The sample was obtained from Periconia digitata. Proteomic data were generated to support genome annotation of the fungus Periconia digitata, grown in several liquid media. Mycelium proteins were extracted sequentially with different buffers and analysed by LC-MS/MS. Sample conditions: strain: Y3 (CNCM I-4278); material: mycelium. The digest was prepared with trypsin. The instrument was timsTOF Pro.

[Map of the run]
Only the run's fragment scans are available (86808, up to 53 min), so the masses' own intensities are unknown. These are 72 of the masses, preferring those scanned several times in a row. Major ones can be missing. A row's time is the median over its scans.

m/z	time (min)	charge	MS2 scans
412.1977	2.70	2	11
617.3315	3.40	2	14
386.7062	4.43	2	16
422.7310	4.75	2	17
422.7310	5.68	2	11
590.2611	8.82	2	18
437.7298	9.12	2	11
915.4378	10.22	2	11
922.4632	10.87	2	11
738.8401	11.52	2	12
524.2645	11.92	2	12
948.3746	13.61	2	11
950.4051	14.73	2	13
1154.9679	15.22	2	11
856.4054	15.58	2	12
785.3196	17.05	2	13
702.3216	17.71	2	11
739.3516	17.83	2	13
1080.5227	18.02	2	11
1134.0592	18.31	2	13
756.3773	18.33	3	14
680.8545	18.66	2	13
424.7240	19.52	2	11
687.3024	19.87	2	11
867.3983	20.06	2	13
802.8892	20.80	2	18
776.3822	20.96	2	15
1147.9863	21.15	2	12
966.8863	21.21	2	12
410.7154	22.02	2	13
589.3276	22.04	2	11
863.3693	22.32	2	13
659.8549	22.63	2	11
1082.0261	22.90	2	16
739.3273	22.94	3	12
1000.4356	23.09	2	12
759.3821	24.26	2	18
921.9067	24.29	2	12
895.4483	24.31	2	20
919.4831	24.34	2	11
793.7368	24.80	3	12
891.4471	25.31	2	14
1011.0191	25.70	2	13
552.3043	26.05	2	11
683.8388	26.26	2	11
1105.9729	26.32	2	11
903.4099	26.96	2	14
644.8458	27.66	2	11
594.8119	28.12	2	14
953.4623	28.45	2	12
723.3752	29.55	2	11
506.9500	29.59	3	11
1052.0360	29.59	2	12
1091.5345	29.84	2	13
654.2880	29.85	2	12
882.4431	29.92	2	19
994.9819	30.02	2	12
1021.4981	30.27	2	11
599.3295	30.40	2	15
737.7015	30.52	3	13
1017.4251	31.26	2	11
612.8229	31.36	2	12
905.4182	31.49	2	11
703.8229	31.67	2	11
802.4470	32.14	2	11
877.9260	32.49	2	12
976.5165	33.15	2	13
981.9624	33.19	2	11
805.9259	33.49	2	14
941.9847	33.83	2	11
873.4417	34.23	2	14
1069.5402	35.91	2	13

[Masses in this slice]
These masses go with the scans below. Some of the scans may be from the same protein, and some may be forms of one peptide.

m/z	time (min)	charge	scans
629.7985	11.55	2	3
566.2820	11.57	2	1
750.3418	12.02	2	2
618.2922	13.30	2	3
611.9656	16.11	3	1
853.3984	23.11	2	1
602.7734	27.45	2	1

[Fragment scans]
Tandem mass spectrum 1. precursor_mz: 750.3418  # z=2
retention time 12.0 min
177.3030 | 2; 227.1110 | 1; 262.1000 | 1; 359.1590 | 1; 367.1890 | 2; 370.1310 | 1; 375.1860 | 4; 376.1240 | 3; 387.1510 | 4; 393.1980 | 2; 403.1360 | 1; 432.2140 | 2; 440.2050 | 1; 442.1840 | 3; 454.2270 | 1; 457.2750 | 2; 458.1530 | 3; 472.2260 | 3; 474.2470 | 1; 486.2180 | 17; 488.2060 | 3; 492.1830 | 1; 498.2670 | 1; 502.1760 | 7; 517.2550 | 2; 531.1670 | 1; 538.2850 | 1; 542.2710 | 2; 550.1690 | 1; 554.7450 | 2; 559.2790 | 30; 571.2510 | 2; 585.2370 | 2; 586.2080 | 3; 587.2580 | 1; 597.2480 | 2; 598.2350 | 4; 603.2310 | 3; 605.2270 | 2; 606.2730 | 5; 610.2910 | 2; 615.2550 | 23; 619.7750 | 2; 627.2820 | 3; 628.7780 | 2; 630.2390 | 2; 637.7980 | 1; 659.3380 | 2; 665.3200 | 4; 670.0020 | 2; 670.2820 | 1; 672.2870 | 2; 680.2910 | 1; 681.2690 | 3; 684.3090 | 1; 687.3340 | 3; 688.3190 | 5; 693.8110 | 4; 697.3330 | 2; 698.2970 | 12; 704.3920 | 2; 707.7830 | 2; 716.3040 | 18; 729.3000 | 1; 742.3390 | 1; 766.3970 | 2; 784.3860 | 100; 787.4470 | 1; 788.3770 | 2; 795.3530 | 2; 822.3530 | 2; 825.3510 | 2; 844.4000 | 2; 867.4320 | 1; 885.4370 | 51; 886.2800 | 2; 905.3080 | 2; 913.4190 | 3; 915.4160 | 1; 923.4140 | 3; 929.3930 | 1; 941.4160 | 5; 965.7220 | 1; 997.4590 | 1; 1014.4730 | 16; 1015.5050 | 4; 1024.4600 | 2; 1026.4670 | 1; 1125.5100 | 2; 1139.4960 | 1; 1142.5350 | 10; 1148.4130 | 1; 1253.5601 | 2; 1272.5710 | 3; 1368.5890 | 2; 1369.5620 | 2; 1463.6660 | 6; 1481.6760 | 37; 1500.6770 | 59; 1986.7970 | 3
Possible identities: {"IDEQETPQPTADR": "99%"}
Ions assigned: {"387.1510": "EQE internal", "486.2180": "b4", "502.1760": "DEQE internal", "559.2790": "y5", "587.2580": "a5", "597.2480": "b5-H2O", "598.2350": "b5-NH3", "615.2550": "b5", "627.2820": "y11-H2O²⁺", "687.3340": "y6", "693.8110": "y12²⁺", "698.2970": "b6-H2O", "716.3040": "b6", "784.3860": "y7", "795.3530": "b7-H2O", "867.4320": "y8-H2O", "885.4370": "y8", "913.4190": "a8", "923.4140": "b8-H2O", "941.4160": "b8", "997.4590": "y9-NH3", "1014.4730": "y9", "1125.5100": "y10-NH3", "1139.4960": "b10", "1142.5350": "y10", "1253.5601": "y11-H2O", "1368.5890": "y12-H2O", "1369.5620": "y12-NH3"}

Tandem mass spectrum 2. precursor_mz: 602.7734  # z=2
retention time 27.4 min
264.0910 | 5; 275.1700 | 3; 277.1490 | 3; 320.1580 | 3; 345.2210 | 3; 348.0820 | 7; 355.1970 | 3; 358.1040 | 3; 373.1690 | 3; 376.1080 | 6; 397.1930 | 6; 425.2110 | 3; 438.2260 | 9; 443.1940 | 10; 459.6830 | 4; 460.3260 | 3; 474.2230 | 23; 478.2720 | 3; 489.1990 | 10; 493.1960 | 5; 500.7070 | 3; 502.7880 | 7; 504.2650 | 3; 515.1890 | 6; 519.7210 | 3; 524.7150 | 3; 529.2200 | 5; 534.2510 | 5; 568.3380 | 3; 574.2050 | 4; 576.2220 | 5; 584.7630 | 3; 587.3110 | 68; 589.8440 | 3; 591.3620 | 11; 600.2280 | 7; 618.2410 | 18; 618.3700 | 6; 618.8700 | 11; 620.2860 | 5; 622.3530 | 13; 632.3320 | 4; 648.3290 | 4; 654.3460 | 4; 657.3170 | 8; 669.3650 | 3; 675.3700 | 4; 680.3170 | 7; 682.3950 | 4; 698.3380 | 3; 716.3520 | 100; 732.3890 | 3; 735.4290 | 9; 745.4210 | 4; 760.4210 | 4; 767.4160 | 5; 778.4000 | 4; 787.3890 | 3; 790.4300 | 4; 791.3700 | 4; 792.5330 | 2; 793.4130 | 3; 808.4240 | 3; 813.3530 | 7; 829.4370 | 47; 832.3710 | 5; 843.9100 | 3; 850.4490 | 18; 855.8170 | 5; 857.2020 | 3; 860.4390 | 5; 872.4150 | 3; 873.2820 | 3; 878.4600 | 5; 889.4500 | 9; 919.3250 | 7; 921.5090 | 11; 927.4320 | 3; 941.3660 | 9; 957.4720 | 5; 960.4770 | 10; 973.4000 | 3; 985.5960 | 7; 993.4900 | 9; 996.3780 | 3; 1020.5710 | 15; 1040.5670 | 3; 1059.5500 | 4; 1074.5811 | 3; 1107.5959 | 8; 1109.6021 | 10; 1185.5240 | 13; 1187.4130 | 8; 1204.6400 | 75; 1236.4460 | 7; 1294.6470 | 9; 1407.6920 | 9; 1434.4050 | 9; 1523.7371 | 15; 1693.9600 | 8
Possible identities: {"EDMIELPSDR": "99%"}
Ions assigned: {"358.1040": "b3-H2O", "474.2230": "y4", "489.1990": "b4", "587.3110": "y5", "600.2280": "b5-H2O", "618.2410": "b5", "698.3380": "y6-H2O", "716.3520": "y6", "829.4370": "y7", "960.4770": "y8"}

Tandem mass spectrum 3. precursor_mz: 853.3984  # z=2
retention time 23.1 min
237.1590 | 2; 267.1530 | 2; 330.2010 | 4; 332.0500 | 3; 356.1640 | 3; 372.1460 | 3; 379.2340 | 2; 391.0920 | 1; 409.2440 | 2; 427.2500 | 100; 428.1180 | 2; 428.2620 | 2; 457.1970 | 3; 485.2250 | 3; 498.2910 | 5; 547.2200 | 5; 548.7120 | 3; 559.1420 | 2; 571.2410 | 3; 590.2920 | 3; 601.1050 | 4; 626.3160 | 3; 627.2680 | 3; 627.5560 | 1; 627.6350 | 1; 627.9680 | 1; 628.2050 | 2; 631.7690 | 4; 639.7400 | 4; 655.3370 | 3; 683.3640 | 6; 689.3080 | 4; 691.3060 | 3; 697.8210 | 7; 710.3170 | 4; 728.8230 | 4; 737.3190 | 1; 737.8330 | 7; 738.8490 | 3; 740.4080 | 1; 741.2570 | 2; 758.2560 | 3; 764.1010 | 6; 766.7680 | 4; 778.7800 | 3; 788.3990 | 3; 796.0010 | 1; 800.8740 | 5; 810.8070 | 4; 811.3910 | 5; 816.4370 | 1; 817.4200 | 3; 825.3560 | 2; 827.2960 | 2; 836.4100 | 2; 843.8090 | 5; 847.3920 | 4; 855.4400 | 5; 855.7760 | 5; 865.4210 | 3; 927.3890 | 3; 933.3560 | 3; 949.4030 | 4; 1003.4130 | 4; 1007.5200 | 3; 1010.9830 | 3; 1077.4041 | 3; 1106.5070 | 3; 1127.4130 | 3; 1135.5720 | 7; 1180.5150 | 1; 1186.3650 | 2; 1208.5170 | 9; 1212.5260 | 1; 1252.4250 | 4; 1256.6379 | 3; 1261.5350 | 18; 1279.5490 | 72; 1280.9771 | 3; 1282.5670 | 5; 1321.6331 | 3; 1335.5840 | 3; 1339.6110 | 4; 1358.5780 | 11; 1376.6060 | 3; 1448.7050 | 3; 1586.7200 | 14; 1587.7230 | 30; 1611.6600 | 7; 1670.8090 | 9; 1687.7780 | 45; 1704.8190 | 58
Possible identities: {"EQQANEEHEIAPPLT": "99%"}
Ions assigned: {"330.2010": "y3", "379.2340": "IAPP internal", "409.2440": "y4-H2O", "427.2500": "y4", "457.1970": "b4", "498.2910": "y5", "571.2410": "b5", "631.7690": "b11-NH3²⁺", "728.8230": "b13-NH3²⁺", "740.4080": "y7", "1077.4041": "b9-H2O", "1135.5720": "y10", "1180.5150": "a10", "1208.5170": "b10", "1261.5350": "b11-H2O", "1279.5490": "b11", "1358.5780": "b12-H2O", "1376.6060": "b12", "1448.7050": "y13", "1586.7200": "b14"}

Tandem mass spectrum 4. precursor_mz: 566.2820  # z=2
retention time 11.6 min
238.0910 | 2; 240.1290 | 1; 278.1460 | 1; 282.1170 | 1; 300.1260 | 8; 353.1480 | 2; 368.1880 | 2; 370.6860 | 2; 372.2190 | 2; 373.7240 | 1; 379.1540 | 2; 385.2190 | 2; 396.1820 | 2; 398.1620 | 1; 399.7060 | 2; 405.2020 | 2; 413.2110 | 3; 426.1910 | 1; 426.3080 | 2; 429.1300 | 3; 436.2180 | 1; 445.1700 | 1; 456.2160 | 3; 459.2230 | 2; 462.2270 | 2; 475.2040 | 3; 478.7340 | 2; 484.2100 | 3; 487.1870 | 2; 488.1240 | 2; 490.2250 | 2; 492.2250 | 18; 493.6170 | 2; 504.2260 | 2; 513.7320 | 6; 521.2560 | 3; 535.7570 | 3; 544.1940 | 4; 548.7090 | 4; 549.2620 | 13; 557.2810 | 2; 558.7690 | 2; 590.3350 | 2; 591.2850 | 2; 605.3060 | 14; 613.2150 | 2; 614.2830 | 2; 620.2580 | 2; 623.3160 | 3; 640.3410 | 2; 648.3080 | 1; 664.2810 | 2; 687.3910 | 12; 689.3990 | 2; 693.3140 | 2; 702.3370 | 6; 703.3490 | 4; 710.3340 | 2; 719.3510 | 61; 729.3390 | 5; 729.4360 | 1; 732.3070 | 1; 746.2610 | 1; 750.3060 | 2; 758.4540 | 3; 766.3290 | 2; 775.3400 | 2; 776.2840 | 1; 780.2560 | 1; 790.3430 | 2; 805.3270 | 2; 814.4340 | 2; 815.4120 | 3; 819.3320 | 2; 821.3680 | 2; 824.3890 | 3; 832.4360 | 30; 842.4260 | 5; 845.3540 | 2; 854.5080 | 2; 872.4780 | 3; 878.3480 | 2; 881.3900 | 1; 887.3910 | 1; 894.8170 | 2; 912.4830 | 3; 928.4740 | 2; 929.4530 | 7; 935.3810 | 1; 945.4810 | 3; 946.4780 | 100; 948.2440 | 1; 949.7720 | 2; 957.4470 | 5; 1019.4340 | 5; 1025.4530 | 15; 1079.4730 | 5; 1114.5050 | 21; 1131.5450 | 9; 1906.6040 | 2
Possible identities: {"GQNINLSEEK": "99%"}
Ions assigned: {"282.1170": "b3-H2O", "300.1260": "b3", "385.2190": "a4", "396.1820": "b4-NH3", "413.2110": "b4", "475.2040": "y4-NH3", "492.2250": "y4", "557.2810": "parent-H2O²⁺", "605.3060": "y5", "623.3160": "b6-NH3", "640.3410": "b6", "710.3340": "b7-NH3", "719.3510": "y6", "814.4340": "y7-H2O", "815.4120": "y7-NH3", "832.4360": "y7", "928.4740": "y8-H2O", "929.4530": "y8-NH3", "946.4780": "y8"}

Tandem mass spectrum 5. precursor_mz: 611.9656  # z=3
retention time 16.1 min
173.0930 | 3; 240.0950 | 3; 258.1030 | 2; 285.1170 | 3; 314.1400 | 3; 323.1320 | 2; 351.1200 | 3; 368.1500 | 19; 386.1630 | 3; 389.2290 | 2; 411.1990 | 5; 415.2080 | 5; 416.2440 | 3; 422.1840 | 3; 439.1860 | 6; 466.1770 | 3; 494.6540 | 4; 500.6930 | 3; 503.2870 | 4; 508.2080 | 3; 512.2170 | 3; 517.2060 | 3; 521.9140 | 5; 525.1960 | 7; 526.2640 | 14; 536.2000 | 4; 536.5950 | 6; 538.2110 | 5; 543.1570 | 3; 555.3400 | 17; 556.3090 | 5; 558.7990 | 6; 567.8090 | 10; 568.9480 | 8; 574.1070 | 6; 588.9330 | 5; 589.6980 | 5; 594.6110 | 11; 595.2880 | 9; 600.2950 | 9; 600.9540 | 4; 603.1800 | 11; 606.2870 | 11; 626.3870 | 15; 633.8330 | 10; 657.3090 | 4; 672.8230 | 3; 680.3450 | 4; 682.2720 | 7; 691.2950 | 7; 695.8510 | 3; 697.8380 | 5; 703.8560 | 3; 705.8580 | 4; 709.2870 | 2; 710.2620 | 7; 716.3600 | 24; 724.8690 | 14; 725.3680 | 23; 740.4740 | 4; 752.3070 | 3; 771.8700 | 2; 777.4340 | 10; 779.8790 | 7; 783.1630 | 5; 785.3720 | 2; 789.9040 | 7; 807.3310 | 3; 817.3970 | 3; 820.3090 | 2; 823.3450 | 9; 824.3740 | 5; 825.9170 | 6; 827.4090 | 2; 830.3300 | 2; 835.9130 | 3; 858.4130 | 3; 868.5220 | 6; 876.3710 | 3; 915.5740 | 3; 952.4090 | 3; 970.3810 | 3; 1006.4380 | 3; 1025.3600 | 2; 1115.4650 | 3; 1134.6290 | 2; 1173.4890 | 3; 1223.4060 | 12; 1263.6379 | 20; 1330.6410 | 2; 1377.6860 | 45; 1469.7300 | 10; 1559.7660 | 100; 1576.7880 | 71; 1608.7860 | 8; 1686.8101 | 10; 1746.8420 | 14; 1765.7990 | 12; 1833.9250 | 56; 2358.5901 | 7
Against scan 3, this peptide measures about 128.09 Da heavier. Shifted by that mass: scan 3's y4 to 555.3400 (y5 here), y5 to 626.3870 (y6 here), y10 to 1263.6379 (y11 here), y13 to 1576.7880 (y14 here).
Possible identities: {"EQQANEEHEIAPPLTK": "99%"}
Ions assigned: {"240.0950": "b2-H2O", "258.1030": "b2", "368.1500": "b3-H2O", "386.1630": "b3", "439.1860": "b4-H2O", "503.2870": "y9²⁺", "526.2640": "y14³⁺", "555.3400": "y5", "558.7990": "y10-H2O²⁺", "567.8090": "y10²⁺", "606.2870": "parent-NH3³⁺", "626.3870": "y6", "680.3450": "y12-H2O²⁺", "682.2720": "b6-H2O", "716.3600": "y13-NH3²⁺", "724.8690": "y13²⁺", "725.3680": "y13²⁺ iso1", "779.8790": "y14-H2O²⁺", "785.3720": "b14-NH3²⁺", "868.5220": "y8", "1134.6290": "y10", "1263.6379": "y11", "1377.6860": "y12", "1559.7660": "y14-NH3", "1576.7880": "y14", "1686.8101": "y15-H2O"}

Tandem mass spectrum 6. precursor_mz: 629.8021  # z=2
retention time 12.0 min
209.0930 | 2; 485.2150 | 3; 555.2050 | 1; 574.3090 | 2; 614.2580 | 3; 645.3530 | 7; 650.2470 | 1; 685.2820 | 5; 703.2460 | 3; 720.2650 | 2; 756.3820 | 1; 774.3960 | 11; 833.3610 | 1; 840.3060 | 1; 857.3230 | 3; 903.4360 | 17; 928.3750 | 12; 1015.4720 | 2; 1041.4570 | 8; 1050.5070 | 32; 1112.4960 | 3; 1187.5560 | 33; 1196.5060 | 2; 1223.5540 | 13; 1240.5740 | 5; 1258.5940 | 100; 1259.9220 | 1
Possible identities: {"AHFEEAQDIAK": "99%"}
Ions assigned: {"485.2150": "b4", "614.2580": "b5", "645.3530": "y6", "756.3820": "y7-H2O", "774.3960": "y7", "903.4360": "y8", "928.3750": "b8", "1041.4570": "b9", "1050.5070": "y9", "1112.4960": "b10", "1187.5560": "y10", "1258.5940": "parent"}

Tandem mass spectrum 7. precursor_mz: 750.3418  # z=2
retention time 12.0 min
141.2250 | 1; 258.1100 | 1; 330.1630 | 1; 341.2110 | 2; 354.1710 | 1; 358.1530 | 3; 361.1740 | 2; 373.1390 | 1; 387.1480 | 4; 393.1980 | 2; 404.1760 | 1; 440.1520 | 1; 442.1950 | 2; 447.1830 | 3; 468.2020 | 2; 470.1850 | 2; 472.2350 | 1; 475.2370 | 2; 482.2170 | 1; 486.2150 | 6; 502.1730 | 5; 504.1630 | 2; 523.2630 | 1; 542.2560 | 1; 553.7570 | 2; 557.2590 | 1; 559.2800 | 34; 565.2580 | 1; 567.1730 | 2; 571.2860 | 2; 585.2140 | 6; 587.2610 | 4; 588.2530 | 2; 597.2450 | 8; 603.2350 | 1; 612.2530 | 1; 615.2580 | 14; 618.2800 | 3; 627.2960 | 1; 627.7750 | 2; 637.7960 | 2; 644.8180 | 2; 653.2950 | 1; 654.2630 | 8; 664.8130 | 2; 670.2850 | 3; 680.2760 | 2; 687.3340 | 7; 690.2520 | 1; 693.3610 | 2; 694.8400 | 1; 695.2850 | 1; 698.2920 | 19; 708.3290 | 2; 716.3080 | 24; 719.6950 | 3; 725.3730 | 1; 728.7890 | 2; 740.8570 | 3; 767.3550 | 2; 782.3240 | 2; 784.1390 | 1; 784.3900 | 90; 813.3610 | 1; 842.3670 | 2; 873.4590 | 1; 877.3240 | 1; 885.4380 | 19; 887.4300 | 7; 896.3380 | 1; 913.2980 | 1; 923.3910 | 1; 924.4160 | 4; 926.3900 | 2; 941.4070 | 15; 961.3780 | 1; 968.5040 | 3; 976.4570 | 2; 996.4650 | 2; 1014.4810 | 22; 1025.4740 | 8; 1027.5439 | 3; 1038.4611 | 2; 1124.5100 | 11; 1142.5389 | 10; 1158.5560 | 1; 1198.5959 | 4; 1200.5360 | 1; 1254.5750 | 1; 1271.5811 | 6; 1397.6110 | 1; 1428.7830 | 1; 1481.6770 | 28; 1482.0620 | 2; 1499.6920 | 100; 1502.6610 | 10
The same precursor as scan 1 and at about the same time. Recurring here: that scan's b6, b8, y5, y6, y7, y8, y9 and y10.
Possible identities: {"IDEQETPQPTADR": "99%"}
Ions assigned: {"330.1630": "a3", "358.1530": "b3", "387.1480": "EQE internal", "468.2020": "b4-H2O", "486.2150": "b4", "502.1730": "DEQE internal", "542.2560": "y5-NH3", "559.2800": "y5", "587.2610": "a5", "597.2450": "b5-H2O", "615.2580": "b5", "627.2960": "y11-H2O²⁺", "627.7750": "y11-NH3²⁺", "687.3340": "y6", "698.2920": "b6-H2O", "716.3080": "b6", "767.3550": "y7-NH3", "784.3900": "y7", "813.3610": "b7", "885.4380": "y8", "941.4070": "b8", "996.4650": "y9-H2O", "1014.4810": "y9", "1038.4611": "b9", "1142.5389": "y10", "1271.5811": "y11", "1499.6920": "parent"}

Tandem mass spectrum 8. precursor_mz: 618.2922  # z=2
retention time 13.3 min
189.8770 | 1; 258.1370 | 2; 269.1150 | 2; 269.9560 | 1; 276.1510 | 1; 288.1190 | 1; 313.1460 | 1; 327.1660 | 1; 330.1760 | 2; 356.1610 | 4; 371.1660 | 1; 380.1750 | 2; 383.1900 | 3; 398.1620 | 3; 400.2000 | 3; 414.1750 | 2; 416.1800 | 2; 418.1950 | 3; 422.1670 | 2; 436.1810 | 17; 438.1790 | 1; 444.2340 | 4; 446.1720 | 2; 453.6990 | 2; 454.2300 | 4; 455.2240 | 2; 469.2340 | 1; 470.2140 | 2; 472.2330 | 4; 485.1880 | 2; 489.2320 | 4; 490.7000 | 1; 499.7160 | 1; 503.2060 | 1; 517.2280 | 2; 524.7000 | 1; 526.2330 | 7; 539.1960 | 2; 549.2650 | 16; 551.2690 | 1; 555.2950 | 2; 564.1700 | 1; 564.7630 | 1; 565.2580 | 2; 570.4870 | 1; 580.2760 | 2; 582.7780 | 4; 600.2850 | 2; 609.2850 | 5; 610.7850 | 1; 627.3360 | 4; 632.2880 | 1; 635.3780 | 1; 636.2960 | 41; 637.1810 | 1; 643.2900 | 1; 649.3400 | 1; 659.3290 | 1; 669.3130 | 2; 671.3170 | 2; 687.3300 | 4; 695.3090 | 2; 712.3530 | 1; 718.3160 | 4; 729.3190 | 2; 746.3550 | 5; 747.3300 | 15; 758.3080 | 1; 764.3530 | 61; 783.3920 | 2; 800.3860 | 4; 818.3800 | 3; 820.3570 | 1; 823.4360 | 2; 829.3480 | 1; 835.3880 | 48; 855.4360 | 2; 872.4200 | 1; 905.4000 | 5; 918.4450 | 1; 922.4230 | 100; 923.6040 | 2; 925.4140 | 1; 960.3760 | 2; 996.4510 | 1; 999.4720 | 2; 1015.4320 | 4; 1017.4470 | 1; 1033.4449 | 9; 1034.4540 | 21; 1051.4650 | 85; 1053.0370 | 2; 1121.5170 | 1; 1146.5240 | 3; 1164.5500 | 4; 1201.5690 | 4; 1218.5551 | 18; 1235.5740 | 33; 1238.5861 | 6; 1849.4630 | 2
Possible identities: {"ALESAQSLC(cam)EK": "99%"}
Ions assigned: {"276.1510": "y2", "383.1900": "b4-H2O", "418.1950": "y7²⁺", "436.1810": "y3", "454.2300": "b5-H2O", "472.2330": "b5", "517.2280": "y9-H2O²⁺", "526.2330": "y9²⁺", "549.2650": "y4", "582.7780": "y10²⁺", "600.2850": "b6", "609.2850": "parent-H2O²⁺", "636.2960": "y5", "659.3290": "a7", "669.3130": "b7-H2O", "687.3300": "b7", "746.3550": "y6-H2O", "747.3300": "y6-NH3", "764.3530": "y6", "783.3920": "b8-NH3", "835.3880": "y7", "905.4000": "y8-NH3", "922.4230": "y8", "1033.4449": "y9-H2O", "1034.4540": "y9-NH3", "1051.4650": "y9", "1146.5240": "y10-H2O", "1164.5500": "y10", "1235.5740": "parent"}

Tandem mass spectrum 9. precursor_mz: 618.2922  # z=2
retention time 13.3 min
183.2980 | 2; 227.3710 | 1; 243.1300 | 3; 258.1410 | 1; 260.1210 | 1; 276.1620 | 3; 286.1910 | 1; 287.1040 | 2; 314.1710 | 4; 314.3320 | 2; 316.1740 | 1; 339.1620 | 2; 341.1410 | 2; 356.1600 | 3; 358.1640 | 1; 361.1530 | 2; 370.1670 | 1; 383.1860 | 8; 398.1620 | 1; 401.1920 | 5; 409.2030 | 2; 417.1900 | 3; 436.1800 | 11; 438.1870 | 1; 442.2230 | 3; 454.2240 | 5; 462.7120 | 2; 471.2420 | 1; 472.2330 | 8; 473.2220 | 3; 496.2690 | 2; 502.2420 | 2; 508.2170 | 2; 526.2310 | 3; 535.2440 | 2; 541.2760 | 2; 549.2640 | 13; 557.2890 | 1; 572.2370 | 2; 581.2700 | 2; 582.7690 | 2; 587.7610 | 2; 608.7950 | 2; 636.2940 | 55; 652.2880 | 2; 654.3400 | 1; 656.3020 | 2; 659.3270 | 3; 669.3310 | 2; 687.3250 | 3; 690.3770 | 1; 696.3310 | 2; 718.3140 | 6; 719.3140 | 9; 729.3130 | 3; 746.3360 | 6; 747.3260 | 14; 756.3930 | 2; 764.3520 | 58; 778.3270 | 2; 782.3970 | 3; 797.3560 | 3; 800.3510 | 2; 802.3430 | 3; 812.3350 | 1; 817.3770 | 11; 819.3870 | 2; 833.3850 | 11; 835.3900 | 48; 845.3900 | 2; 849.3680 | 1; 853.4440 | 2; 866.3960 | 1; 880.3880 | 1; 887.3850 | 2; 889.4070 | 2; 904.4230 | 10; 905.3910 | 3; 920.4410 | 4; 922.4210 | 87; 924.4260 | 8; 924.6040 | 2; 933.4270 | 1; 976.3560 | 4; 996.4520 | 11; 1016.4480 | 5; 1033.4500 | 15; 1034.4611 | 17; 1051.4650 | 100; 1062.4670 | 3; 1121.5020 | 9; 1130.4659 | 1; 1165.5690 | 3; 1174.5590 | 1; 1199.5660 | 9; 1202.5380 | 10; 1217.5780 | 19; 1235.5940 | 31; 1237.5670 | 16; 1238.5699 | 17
The same precursor as scan 8 and at about the same time. Shared peaks include that scan's y4, y5, y6, y7, y8, y9, y9²⁺ and y10²⁺.
Possible identities: {"ALESAQSLC(cam)EK": "99%"}
Ions assigned: {"243.1300": "LE internal", "258.1410": "y2-H2O", "314.1710": "b3", "361.1530": "SLC(cam) internal", "383.1860": "b4-H2O", "401.1920": "b4", "436.1800": "y3", "454.2240": "b5-H2O", "472.2330": "b5", "526.2310": "y9²⁺", "549.2640": "y4", "582.7690": "y10²⁺", "636.2940": "y5", "659.3270": "a7", "687.3250": "b7", "746.3360": "y6-H2O", "747.3260": "y6-NH3", "764.3520": "y6", "782.3970": "b8-H2O", "817.3770": "y7-H2O", "835.3900": "y7", "904.4230": "y8-H2O", "905.3910": "y8-NH3", "922.4210": "y8", "1033.4500": "y9-H2O", "1034.4611": "y9-H2O iso1", "1051.4650": "y9"}

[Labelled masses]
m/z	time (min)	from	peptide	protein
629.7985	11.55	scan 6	AHFEEAQDIAK	Uncharacterized protein (A0A9W4XHW3)
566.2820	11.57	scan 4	GQNINLSEEK	F-box domain-containing protein (A0A9W4XHK2)
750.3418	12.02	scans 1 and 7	IDEQETPQPTADR	F-box domain-containing protein (A0A9W4XHK2)
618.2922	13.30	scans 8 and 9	ALESAQSLC(cam)EK	Uncharacterized protein (A0A9W4XHW3)
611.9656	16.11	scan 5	EQQANEEHEIAPPLTK	Uncharacterized protein (A0A9W4XHW3)
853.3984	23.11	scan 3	EQQANEEHEIAPPLT	Uncharacterized protein (A0A9W4XHW3)
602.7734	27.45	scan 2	EDMIELPSDR	F-box domain-containing protein (A0A9W4XHK2)

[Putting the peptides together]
- Scans 1, 2, 4 and 7: 3 peptides of F-box domain-containing protein (PDIGIT_LOCUS5229, A0A9W4XHK2). These scans cover residues 917-926, 1161-1170 and 1318-1330 of its 1496 residues.
- Scans 3, 5, 6, 8 and 9: 4 peptides of Uncharacterized protein (PDIGIT_LOCUS5564, A0A9W4XHW3). These scans cover residues 210-220, 240-250 and 261-276 of its 341 residues.